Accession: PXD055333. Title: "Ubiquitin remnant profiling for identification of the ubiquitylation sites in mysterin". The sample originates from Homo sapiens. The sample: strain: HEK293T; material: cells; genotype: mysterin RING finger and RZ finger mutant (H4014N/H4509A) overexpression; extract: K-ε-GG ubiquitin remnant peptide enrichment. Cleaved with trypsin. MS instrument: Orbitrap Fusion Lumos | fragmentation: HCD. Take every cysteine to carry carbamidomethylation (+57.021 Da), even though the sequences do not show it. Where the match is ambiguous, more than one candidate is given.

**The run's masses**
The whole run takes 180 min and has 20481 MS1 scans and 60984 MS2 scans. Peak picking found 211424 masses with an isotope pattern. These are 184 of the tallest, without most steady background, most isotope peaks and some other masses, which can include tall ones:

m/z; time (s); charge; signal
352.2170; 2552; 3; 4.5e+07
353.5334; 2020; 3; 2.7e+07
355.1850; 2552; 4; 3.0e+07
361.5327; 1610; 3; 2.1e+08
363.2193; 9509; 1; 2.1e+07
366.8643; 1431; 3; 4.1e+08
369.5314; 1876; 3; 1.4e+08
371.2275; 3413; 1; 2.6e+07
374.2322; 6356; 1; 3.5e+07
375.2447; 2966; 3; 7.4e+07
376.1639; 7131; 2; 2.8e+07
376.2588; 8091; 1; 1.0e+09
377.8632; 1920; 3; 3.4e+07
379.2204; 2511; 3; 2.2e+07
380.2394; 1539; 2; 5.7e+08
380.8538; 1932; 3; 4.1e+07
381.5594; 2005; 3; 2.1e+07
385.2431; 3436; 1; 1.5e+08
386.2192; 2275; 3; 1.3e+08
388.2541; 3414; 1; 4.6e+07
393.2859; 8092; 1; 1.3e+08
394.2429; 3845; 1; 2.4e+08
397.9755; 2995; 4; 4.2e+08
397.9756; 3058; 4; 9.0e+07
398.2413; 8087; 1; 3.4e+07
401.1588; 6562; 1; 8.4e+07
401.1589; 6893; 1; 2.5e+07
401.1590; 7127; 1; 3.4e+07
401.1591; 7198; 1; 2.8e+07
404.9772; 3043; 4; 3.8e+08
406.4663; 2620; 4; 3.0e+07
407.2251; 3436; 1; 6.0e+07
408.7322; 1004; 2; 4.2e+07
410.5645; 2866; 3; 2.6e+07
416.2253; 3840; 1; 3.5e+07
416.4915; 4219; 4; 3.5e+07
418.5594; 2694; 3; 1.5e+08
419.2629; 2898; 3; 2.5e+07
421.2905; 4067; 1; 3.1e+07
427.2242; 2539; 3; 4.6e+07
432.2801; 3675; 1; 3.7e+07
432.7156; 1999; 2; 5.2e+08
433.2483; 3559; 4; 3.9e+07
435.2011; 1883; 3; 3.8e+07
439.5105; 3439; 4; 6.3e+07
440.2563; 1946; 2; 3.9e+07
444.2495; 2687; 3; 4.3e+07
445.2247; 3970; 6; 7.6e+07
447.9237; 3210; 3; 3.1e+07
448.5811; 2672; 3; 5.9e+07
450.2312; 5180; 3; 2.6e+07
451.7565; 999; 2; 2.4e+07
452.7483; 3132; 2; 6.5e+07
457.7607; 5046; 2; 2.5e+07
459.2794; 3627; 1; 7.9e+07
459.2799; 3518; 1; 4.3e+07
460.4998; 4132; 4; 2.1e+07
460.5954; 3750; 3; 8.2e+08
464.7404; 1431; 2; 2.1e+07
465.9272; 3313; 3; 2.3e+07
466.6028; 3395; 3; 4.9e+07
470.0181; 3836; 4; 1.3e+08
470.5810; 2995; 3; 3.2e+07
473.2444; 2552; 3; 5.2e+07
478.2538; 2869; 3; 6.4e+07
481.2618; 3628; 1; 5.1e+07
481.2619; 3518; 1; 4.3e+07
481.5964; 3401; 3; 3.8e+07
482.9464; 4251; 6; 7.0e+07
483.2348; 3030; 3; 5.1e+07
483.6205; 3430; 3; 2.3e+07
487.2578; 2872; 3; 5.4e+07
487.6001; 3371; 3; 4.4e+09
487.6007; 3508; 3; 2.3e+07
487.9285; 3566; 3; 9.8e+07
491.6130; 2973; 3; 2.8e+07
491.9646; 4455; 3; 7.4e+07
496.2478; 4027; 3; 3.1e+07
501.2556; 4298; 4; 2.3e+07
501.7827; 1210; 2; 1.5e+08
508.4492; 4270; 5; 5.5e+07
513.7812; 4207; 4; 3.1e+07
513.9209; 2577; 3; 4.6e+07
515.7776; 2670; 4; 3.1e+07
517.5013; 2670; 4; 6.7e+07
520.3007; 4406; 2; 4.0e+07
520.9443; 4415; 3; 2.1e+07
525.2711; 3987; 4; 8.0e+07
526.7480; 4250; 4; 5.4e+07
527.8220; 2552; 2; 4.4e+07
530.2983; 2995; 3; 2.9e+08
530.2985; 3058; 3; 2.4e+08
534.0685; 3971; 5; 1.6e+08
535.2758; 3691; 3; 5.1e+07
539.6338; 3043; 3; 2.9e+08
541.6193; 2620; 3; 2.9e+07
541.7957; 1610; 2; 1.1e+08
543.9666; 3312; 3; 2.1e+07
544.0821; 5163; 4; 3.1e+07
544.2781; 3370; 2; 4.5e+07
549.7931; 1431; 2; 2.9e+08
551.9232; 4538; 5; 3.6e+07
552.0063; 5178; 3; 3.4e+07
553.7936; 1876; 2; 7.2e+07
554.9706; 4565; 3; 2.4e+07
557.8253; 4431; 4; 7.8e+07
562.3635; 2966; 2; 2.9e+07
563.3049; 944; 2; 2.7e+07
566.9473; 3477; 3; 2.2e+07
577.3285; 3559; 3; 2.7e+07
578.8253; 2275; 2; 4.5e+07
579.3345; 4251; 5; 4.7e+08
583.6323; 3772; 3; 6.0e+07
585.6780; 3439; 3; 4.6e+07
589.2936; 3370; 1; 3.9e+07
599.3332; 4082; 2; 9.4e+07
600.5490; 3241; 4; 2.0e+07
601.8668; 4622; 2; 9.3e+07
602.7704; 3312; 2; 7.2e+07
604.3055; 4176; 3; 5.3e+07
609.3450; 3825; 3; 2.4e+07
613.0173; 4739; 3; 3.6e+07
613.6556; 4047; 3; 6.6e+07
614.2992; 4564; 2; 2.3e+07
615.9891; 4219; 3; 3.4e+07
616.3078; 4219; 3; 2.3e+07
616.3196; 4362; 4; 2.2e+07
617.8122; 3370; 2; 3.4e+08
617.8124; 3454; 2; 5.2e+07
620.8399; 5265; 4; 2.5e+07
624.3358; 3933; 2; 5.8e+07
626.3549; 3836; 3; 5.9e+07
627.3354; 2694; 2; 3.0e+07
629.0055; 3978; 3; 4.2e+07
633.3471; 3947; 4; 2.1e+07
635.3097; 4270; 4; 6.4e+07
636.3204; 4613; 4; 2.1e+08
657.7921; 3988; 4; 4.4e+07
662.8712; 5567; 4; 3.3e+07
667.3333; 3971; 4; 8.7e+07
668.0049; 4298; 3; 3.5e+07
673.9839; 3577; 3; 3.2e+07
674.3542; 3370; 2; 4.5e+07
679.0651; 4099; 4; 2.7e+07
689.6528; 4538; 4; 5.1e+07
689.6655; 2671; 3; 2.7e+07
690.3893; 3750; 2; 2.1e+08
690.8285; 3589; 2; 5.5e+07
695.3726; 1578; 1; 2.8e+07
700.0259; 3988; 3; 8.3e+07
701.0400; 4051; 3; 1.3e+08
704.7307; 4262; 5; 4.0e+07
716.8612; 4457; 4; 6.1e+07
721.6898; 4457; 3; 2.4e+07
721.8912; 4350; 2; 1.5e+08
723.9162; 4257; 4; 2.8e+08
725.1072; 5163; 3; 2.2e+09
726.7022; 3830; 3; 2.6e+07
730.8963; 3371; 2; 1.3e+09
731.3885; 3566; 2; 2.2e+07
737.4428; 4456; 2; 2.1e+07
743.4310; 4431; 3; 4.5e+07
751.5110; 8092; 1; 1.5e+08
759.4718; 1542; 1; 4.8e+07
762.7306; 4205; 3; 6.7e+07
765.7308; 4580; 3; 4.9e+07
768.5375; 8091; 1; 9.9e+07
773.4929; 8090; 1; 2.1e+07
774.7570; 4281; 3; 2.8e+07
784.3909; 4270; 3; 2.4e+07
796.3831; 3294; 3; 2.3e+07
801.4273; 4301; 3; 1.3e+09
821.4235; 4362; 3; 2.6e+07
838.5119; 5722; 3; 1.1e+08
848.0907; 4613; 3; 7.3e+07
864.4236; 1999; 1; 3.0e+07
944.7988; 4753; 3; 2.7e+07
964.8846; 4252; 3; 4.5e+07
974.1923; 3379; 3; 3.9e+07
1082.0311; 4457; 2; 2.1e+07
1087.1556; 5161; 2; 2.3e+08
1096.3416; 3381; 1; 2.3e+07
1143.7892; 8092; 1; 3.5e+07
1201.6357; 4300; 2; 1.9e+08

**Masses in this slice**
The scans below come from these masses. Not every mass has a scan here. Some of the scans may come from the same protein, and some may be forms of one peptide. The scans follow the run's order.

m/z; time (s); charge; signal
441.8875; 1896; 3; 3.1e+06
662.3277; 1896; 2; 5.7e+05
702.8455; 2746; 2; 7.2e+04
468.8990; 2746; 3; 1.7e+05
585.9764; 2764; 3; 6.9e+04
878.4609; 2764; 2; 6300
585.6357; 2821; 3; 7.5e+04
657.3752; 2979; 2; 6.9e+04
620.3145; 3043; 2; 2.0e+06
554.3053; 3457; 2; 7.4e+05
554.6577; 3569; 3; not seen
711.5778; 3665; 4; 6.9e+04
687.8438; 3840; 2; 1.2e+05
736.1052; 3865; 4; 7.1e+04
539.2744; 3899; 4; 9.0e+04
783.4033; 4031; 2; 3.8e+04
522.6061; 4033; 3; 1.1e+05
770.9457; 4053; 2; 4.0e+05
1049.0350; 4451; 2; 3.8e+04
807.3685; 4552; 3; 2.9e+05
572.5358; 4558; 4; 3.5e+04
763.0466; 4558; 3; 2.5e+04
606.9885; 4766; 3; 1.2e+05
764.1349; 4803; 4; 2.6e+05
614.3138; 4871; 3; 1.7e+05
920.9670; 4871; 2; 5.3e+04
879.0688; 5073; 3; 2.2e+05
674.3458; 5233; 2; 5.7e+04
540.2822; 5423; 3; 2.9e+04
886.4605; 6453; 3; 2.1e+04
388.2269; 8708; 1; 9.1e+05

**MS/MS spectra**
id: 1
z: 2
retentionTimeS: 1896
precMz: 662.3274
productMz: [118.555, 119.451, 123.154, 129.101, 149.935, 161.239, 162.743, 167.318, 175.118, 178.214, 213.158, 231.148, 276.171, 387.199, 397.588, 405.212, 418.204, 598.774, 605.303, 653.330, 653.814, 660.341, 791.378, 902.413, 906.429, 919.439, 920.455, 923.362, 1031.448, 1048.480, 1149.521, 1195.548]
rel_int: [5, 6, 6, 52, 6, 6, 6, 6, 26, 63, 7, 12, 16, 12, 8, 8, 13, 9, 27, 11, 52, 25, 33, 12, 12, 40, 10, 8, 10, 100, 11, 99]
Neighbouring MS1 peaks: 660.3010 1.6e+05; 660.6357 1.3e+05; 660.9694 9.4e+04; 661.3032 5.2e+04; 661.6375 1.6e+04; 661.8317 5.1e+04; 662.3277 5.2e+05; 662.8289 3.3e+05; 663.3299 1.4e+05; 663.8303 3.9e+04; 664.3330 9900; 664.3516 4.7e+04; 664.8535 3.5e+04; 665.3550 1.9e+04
Peptide call: KFEQMK[+114.0429]QDR (confidence 0.99)
Source protein: Polyadenylate-binding protein 1 (PABPC1, P11940)
Assignments:
175.118 y1
276.171 b2
387.199 b3-H2O
405.212 b3
418.204 y3
653.814 p-NH3++
660.341 y4
791.378 y5
902.413 y6-NH3
919.439 y6
1031.448 y7-NH3
1048.480 y7
1149.521 b8
1195.548 y8

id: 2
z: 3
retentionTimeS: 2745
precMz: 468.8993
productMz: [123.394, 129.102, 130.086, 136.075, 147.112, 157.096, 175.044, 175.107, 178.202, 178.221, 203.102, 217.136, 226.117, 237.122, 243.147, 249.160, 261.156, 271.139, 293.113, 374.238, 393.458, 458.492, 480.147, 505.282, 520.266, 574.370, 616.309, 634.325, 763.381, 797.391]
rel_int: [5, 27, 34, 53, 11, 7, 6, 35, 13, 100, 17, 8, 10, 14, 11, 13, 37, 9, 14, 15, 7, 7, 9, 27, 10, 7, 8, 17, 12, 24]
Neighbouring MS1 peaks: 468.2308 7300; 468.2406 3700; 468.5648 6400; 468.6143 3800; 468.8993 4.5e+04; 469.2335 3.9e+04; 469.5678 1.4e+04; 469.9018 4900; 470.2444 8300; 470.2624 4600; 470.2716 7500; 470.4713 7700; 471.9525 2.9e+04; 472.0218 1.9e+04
Peptide call: TTYK[+114.0429]YEMINK (confidence 0.99)
Source protein: Eukaryotic translation initiation factor 3 subunit L (EIF3L, Q9Y262)
Assignments:
129.102 y1-H2O
130.086 y1-NH3
136.075 immonium Y
147.112 y1
175.107 a2
203.102 b2
243.147 y2-H2O
261.156 y2
293.113 int(YE)
374.238 y3
505.282 y4
520.266 y7++
616.309 y5-H2O
634.325 y5
797.391 y6

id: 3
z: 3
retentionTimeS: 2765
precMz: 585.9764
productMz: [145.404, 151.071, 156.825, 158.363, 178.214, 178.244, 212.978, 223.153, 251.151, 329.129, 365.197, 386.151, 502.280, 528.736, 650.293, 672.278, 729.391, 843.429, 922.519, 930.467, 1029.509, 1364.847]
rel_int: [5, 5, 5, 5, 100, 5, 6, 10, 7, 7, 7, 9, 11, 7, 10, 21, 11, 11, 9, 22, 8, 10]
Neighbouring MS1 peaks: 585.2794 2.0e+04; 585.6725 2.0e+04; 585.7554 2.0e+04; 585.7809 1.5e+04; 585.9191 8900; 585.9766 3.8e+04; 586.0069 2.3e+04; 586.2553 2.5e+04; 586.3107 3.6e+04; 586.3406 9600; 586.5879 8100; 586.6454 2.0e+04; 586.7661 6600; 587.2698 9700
Peptide call: HIYAK[+114.0429]VSGGPSLEQR (confidence 0.90)
Source protein: Eukaryotic translation initiation factor 3 subunit L (EIF3L, Q9Y262)
Assignments:
223.153 a2
251.151 b2
365.197 y6++
729.391 y6
843.429 y8
930.467 y9

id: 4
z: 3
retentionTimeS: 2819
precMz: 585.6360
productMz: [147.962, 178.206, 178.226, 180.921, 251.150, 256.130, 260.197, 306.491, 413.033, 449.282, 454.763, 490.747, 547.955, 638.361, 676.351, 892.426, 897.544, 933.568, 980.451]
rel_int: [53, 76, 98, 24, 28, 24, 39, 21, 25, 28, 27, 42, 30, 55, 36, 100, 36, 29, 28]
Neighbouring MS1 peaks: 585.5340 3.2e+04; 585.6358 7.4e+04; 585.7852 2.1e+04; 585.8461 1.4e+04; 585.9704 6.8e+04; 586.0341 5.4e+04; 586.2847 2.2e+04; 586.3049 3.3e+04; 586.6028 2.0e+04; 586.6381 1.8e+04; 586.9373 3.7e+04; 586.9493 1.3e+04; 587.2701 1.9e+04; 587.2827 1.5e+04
Peptide call: HLLEGAK[+114.0429]SESAEELK (confidence 0.90)
Source protein: Apolipoprotein L2 (APOL2, Q9BQE5)
Assignments:
251.150 b2
260.197 y2
676.351 y6
892.426 y8

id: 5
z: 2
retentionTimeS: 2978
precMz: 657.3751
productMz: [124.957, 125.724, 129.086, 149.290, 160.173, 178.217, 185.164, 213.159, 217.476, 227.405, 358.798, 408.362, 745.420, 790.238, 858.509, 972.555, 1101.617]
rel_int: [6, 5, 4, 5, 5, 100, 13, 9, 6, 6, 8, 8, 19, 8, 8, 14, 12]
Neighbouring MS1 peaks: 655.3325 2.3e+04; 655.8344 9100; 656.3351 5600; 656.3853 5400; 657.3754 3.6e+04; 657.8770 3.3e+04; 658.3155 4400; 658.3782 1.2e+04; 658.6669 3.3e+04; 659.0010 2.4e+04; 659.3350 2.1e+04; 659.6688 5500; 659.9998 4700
Peptide call: VLENIELNK[+114.0429]K (confidence 0.80) or VLENIELNKK[+114.0429] (confidence 0.10)
Source protein: Eukaryotic translation initiation factor 3 subunit L (EIF3L, Q9Y262)
Assignments for the leading candidate:
185.164 a2
213.159 b2
745.420 y5
858.509 y6
972.555 y7

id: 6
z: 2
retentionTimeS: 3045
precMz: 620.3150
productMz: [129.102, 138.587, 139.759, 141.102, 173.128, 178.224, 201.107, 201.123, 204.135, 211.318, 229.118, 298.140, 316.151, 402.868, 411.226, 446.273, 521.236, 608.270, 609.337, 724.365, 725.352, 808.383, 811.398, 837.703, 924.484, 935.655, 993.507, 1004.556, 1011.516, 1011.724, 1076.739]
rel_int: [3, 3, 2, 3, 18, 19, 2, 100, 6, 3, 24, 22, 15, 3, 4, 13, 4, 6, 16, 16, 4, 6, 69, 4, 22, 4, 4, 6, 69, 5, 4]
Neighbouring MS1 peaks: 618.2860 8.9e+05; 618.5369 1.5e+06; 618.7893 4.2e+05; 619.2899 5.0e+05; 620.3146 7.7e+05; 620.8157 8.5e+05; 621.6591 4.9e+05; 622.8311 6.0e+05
Peptide call: DISLSDYK[+114.0429]GK (confidence 0.99)
Source protein: Peroxiredoxin-1 (PRDX1, Q06830)
Assignments:
129.102 y1-H2O
201.123 a2
204.135 y2
229.118 b2
298.140 b3-H2O
316.151 b3
411.226 b4-H2O
446.273 y3
521.236 int(DYK[+114.0429])
608.270 int(SDYK[+114.0429])
609.337 y4
724.365 y5
811.398 y6
924.484 y7
993.507 y8-H2O
1011.516 y8

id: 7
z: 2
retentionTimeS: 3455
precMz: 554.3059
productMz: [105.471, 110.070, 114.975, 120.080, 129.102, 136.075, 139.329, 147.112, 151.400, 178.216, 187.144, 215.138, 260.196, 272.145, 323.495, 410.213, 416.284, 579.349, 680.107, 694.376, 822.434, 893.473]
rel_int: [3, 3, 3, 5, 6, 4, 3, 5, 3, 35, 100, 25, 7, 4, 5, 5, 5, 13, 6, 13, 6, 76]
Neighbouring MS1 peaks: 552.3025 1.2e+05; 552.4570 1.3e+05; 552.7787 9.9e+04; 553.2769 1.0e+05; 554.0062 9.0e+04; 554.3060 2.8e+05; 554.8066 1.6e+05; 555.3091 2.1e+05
Peptide call: TIAQDYGVLK (confidence 0.99)
Source protein: Peroxiredoxin-1 (PRDX1, Q06830)
Assignments:
129.102 y1-H2O
136.075 immonium Y
147.112 y1
187.144 a2
215.138 b2
260.196 y2
416.284 y4
579.349 y5
694.376 y6
822.434 y7
893.473 y8

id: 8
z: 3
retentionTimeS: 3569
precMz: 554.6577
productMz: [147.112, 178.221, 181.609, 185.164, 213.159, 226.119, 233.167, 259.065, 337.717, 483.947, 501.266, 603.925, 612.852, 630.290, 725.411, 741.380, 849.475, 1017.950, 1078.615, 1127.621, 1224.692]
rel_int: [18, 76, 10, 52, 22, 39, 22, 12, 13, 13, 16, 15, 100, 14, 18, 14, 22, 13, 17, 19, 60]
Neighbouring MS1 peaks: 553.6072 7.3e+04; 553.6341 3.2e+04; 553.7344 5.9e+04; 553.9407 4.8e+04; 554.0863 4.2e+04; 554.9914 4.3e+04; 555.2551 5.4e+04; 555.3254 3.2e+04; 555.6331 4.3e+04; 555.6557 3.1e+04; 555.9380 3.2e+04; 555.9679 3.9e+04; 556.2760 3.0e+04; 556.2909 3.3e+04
Peptide call: IVPQPPLQK[+114.0429]LSAEK (confidence 0.85) or other (confidence 0.15)
Source protein: Protein transport protein Sec24B (SEC24B, O95487)
Assignments:
147.112 y1
185.164 a2
213.159 b2
226.119 int(PQ)
612.852 y10++
725.411 y12++
1127.621 y9
1224.692 y10

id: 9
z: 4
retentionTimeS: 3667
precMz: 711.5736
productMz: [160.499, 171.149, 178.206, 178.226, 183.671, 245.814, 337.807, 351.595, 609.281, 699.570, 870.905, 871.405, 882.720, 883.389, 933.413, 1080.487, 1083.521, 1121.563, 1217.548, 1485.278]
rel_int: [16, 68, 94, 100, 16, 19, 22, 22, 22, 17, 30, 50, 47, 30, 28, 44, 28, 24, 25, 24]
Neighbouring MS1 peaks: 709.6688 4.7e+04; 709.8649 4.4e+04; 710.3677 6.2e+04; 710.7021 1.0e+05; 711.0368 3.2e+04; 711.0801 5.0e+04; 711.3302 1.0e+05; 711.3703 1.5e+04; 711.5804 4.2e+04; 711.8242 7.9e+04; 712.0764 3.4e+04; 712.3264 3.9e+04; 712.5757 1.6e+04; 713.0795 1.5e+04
Peptide call: VVCDENGSK[+114.0429]GYGFVHFETQEAAER (confidence 0.60) or other (confidence 0.40)
Source protein: Polyadenylate-binding protein 1 (PABPC1, P11940), if the peptide is right
Assignments:
171.149 a2
609.281 y10++
870.905 y15++
871.405 y15++ iso1
933.413 y8
1080.487 y9
1217.548 y10

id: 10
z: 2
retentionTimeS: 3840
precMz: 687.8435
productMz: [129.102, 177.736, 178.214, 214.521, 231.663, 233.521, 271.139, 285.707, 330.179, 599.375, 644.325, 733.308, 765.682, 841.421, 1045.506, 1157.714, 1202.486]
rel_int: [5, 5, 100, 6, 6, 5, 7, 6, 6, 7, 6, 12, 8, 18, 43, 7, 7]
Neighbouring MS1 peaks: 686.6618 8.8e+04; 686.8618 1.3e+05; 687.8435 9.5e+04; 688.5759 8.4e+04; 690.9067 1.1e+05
Peptide call: SK[+114.0429]GFGFVSFER (confidence 0.90)
Source protein: Polyadenylate-binding protein 1 (PABPC1, P11940) (or a close relative)
Assignments:
330.179 b2
644.325 y10++
841.421 y7
1045.506 y9

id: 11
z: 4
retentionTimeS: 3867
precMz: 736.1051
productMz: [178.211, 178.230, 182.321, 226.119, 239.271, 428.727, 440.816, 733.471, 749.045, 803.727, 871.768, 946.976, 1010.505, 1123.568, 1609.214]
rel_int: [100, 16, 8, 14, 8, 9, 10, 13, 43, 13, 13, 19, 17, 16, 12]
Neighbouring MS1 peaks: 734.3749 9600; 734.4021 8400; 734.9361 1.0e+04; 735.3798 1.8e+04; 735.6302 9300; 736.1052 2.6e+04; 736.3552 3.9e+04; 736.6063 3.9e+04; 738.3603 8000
Peptide call: no peptide assigned

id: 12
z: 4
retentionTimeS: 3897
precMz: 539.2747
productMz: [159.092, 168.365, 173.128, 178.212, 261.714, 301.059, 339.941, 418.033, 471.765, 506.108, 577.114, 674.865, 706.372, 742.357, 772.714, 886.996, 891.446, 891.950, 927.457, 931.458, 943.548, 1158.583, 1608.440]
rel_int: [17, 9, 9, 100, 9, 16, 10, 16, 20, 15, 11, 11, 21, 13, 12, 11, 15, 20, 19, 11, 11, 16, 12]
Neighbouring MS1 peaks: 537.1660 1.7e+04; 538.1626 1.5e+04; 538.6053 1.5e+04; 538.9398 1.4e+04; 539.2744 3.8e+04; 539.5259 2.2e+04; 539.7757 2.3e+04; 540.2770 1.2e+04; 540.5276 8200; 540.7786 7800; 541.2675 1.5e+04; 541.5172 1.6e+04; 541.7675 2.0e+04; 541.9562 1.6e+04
Peptide call: LSTAANIGHMDTPK[+114.0429]ELWR (confidence 0.60) or other (confidence 0.40)
Source protein: Solute carrier family 41 member 1 (SLC41A1, Q8IVJ1), if the peptide is right
Assignments:
159.092 immonium W
173.128 a2
471.765 y6++
742.357 y11++
891.446 y14++
891.950 y14++ iso1
1158.583 y8

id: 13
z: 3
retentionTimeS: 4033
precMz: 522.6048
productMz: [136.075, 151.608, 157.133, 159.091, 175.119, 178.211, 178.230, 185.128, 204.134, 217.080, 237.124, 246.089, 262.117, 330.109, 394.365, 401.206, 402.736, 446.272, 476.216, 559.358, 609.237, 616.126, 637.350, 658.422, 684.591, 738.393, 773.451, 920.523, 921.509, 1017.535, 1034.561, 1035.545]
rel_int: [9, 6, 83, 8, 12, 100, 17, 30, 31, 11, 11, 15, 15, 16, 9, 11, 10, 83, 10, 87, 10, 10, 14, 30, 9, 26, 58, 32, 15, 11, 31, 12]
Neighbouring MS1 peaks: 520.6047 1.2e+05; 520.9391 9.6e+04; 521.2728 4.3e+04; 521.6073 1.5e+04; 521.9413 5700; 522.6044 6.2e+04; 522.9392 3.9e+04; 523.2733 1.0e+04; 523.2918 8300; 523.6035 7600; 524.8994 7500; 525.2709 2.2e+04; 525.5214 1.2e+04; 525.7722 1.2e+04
Peptide call: ALDTMNFDVIK[+114.0429]GK (confidence 0.99)
Source protein: Polyadenylate-binding protein 1 (PABPC1, P11940) (or a close relative)
Assignments:
157.133 a2
185.128 b2
204.134 y2
217.080 int(DT)
246.089 int(MN)
262.117 int(NF)
401.206 b4
446.272 y3
476.216 int(NFDV)
559.358 y4
658.422 y5
773.451 y6
920.523 y7
1017.535 y8-NH3
1034.561 y8

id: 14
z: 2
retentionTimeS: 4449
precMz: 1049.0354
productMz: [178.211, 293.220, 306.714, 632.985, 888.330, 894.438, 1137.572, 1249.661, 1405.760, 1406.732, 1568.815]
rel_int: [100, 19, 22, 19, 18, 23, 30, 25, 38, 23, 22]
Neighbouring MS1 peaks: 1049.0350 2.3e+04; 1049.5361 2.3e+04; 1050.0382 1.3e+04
Compared with scan 7, this peptide measures about 989.46 Da heavier. Moved by the same mass: that scan's y2 to 1249.661 (y10 here), y4 to 1405.760 (y12 here), y5 to 1568.815 (y13 here).
Peptide call: TIAQDYGVLK[+114.0429]ADEGISFR (confidence 0.60) or other (confidence 0.40)
Source protein: Peroxiredoxin-1 (PRDX1, Q06830), if the peptide is right
Assignments:
894.438 y8
1249.661 y10
1405.760 y12
1568.815 y13

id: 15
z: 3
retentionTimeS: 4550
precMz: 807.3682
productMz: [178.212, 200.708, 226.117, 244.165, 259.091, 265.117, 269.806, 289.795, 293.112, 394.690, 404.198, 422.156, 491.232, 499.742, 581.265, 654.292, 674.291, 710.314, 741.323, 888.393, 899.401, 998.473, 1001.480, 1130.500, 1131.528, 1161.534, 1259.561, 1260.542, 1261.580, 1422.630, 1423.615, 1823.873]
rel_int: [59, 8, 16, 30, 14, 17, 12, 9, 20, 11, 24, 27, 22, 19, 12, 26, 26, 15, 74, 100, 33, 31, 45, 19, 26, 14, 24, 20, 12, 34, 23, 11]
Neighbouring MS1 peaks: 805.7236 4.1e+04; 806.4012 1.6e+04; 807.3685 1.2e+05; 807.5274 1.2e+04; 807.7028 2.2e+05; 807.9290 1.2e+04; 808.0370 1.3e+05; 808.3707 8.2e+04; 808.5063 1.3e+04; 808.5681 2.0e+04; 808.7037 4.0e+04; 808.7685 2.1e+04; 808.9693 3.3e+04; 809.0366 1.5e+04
Peptide call: MQK[+114.0429]GDPQVYEELFSYSCPK (confidence 0.99)
Source protein: Eukaryotic translation initiation factor 3 subunit L (EIF3L, Q9Y262)
Assignments:
226.117 int(PQ)
244.165 y2
259.091 int(EE)
265.117 int(YE-CO)
293.112 int(YE)
404.198 y3
422.156 int(YEE)
491.232 y4
499.742 b8++
581.265 b9++
654.292 y5
674.291 b5
710.314 b11++
741.323 y6
888.393 y7
899.401 b7
998.473 b8
1001.480 y8
1130.500 y9
1161.534 b9
1259.561 y10
1422.630 y11

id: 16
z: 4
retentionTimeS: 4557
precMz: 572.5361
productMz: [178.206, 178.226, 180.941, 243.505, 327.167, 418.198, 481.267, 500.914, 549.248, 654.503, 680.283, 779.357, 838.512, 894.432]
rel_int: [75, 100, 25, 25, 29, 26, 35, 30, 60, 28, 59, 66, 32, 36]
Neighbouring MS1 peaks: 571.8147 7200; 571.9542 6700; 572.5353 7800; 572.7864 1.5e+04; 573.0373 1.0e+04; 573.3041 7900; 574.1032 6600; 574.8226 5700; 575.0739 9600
Peptide call: KEFSPFGTITSAK[+114.0429]VMMEGGR (confidence 0.85) or other (confidence 0.15)
Source protein: Polyadenylate-binding protein 1 (PABPC1, P11940)
Assignments:
418.198 y4
549.248 y5
680.283 y6
779.357 y7
894.432 b8

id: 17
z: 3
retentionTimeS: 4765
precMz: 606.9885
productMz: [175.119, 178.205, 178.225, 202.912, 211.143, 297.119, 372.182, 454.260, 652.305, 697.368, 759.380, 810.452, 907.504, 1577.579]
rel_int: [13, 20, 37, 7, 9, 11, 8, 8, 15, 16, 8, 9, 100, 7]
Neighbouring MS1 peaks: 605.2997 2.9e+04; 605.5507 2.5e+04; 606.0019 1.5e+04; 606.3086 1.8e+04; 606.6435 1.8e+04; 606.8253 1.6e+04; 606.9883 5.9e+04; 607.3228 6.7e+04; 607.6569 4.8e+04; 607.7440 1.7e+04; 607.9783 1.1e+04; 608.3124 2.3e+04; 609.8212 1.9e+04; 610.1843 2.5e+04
Peptide call: EANAGNLK[+114.0429]PLFEFVR (confidence 0.90)
Source protein: Elongator complex protein 6 (ELP6, Q0PNE2)
Assignments:
175.119 y1
211.143 int(PL)
297.119 b3-H2O
454.260 y7++
652.305 b7-H2O
697.368 y5
810.452 y6
907.504 y7

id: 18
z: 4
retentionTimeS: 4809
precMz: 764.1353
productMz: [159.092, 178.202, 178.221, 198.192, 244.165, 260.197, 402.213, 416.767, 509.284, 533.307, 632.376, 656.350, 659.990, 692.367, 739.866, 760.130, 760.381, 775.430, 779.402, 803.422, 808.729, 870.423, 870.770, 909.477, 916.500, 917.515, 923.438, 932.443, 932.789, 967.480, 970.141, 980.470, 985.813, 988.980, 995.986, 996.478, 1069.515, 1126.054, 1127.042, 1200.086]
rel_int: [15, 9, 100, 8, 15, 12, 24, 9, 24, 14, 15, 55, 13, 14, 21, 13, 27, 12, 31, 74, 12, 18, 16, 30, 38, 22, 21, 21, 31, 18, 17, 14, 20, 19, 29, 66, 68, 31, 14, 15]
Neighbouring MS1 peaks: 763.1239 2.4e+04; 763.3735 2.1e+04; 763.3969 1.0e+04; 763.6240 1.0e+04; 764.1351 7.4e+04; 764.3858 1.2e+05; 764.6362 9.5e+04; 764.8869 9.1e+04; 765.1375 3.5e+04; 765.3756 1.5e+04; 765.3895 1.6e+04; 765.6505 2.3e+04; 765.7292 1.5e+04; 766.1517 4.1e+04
Peptide call: unidentified

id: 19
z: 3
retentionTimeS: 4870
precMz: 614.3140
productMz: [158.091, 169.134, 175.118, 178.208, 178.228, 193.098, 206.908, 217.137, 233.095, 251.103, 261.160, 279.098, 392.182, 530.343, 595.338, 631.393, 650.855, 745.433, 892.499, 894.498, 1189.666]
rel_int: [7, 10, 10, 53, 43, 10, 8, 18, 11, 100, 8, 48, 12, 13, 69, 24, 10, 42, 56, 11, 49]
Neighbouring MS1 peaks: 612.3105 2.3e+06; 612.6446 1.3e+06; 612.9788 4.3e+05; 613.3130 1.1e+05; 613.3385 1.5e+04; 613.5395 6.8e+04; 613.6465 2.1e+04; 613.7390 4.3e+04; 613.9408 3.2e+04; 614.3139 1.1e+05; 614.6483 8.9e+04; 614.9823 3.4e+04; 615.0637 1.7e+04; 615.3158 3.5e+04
Peptide call: DYIMEPSIFNTLK[+114.0429]R (confidence 0.99)
Source protein: Negative elongation factor C/D (NELFCD, Q8IXH7)
Assignments:
158.091 y1-NH3
175.118 y1
251.103 a2
261.160 int(IF)
279.098 b2
392.182 b3
530.343 y3
595.338 y9++
631.393 y4
650.855 y10-H2O++
745.433 y5
892.499 y6
1189.666 y9

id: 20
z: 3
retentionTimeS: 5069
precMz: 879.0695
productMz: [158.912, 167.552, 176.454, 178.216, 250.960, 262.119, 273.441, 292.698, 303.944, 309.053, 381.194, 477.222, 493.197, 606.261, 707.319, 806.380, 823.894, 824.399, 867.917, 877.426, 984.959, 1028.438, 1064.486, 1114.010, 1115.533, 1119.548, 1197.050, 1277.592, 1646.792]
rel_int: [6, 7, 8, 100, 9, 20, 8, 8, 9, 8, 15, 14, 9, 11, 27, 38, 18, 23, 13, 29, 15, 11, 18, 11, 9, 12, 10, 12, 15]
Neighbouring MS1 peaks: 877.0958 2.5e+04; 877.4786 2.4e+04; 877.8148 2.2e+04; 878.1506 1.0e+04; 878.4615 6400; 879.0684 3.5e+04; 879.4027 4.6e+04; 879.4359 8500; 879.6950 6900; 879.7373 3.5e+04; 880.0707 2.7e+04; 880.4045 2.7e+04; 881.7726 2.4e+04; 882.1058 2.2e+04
Peptide call: GFGFVCFSSPEEATK[+114.0429]AVTEMNGR (confidence 0.90)
Source protein: Polyadenylate-binding protein 1 (PABPC1, P11940) (or a close relative)
Assignments:
262.119 b3
477.222 y4
606.261 y5
707.319 y6
806.380 y7
823.894 y14++
824.399 y14++ iso1
877.426 y8
1064.486 y18++
1114.010 y19++
1119.548 y9
1646.792 y14

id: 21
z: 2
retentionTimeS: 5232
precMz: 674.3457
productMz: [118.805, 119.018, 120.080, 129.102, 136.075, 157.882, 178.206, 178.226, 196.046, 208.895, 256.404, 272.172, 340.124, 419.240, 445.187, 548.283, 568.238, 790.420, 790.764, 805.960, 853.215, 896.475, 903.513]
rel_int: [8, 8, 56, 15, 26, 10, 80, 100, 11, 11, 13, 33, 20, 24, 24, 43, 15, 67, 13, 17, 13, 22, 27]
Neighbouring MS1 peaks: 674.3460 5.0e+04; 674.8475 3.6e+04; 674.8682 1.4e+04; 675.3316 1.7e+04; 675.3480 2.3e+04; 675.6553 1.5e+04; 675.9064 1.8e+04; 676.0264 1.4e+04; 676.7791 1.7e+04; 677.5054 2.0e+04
Peptide call: [-17.0265]-QWFLK[+114.0429]EFPR (confidence 0.99)
Source protein: Apolipoprotein L2 (APOL2, Q9BQE5)
Assignments:
120.080 immonium F
272.172 y2
419.240 y3
445.187 b3
548.283 y4
790.420 y5
903.513 y6

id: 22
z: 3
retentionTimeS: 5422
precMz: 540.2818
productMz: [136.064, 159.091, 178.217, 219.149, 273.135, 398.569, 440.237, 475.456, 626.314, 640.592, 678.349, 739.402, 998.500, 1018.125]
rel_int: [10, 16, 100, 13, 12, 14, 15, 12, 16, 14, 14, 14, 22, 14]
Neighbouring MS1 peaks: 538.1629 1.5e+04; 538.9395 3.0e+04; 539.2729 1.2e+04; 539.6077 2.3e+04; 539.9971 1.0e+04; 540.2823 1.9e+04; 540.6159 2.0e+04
Peptide call: GAVFFVGMALWGAHR (confidence 0.90)
Source protein: Tuberin (TSC2, P49815)
Assignments:
159.091 immonium W
440.237 y4
626.314 y5
739.402 y6
998.500 y9

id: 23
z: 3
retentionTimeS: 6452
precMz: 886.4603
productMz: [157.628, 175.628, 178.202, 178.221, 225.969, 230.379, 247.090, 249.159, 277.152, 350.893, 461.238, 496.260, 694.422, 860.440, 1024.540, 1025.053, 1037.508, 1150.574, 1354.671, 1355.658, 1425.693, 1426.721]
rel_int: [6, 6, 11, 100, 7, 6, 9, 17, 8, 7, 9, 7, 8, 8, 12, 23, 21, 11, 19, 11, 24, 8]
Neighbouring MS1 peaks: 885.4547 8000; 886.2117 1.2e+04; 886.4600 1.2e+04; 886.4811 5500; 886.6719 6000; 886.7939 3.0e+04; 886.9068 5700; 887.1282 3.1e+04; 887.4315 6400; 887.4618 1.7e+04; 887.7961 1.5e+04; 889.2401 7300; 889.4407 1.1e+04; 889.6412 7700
Peptide call: LYTTMPVAK[+114.0429]LAGFLDLTEQEFR (confidence 0.90)
Source protein: Eukaryotic translation initiation factor 3 subunit L (EIF3L, Q9Y262)
Assignments:
249.159 a2
277.152 b2
461.238 b4-H2O
694.422 int(PVAK[+114.0429]LA)
1024.540 y17++
1037.508 y8
1150.574 y9
1354.671 y11
1425.693 y12

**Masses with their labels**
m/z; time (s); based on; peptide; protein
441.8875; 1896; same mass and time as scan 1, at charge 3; KFEQMK[+114.0429]QDR; PABPC1
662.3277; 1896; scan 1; KFEQMK[+114.0429]QDR; PABPC1
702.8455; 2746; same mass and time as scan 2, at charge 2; TTYK[+114.0429]YEMINK; EIF3L
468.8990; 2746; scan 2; TTYK[+114.0429]YEMINK; EIF3L
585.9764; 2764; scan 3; HIYAK[+114.0429]VSGGPSLEQR; EIF3L
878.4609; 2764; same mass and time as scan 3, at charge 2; HIYAK[+114.0429]VSGGPSLEQR; EIF3L
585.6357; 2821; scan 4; HLLEGAK[+114.0429]SESAEELK; APOL2
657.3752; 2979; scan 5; VLENIELNK[+114.0429]K (site uncertain); EIF3L
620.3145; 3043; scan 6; DISLSDYK[+114.0429]GK; PRDX1
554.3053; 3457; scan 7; TIAQDYGVLK; PRDX1
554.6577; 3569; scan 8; IVPQPPLQK[+114.0429]LSAEK; SEC24B
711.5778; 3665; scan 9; VVCDENGSK[+114.0429]GYGFVHFETQEAAER (uncertain); PABPC1, if the peptide is right
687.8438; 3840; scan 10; SK[+114.0429]GFGFVSFER; PABPC1 (or a close relative)
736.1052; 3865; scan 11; not assigned; -
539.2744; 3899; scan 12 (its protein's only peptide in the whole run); LSTAANIGHMDTPK[+114.0429]ELWR (uncertain); SLC41A1, if the peptide is right (rests on one peptide)
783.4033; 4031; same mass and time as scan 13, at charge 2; ALDTMNFDVIK[+114.0429]GK; PABPC1 (or a close relative)
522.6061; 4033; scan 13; ALDTMNFDVIK[+114.0429]GK; PABPC1 (or a close relative)
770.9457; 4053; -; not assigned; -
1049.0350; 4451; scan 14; TIAQDYGVLK[+114.0429]ADEGISFR (uncertain); PRDX1, if the peptide is right
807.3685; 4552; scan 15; MQK[+114.0429]GDPQVYEELFSYSCPK; EIF3L
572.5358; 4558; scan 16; KEFSPFGTITSAK[+114.0429]VMMEGGR; PABPC1
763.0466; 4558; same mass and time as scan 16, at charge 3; KEFSPFGTITSAK[+114.0429]VMMEGGR; PABPC1
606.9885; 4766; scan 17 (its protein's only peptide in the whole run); EANAGNLK[+114.0429]PLFEFVR; ELP6 (rests on one peptide)
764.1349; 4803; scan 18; not assigned; -
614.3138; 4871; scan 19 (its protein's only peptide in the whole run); DYIMEPSIFNTLK[+114.0429]R; NELFCD (rests on one peptide)
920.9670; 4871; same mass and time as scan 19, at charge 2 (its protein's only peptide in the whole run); DYIMEPSIFNTLK[+114.0429]R; NELFCD (rests on one peptide)
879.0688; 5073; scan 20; GFGFVCFSSPEEATK[+114.0429]AVTEMNGR; PABPC1 (or a close relative)
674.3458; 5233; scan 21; [-17.0265]-QWFLK[+114.0429]EFPR; APOL2
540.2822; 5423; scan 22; GAVFFVGMALWGAHR; TSC2
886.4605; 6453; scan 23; LYTTMPVAK[+114.0429]LAGFLDLTEQEFR; EIF3L
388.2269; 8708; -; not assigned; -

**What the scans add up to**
- Scans 1, 10, 13, 16 and 20: 5 peptides of Polyadenylate-binding protein 1 (PABPC1, P11940). These scans cover residues 68-80, 230-240, 279-287, 312-331 and 334-356 of its 636 residues. 3 of the peptides could also come from a close relative. Scan 9 may belong here too.
- Scans 2, 3, 5, 15 and 23: 5 peptides of Eukaryotic translation initiation factor 3 subunit L (EIF3L, Q9Y262). These scans cover residues 139-153, 293-302, 353-362, 401-419 and 466-487 of its 564 residues.
- Scans 4 and 21: 2 peptides of Apolipoprotein L2 (APOL2, Q9BQE5). These scans cover residues 79-87 and 297-311 of its 337 residues.
- Scans 6 and 7: 2 peptides of Peroxiredoxin-1 (PRDX1, Q06830). These scans cover residues 28-37 and 111-120 of its 199 residues. Scan 14 may belong here too.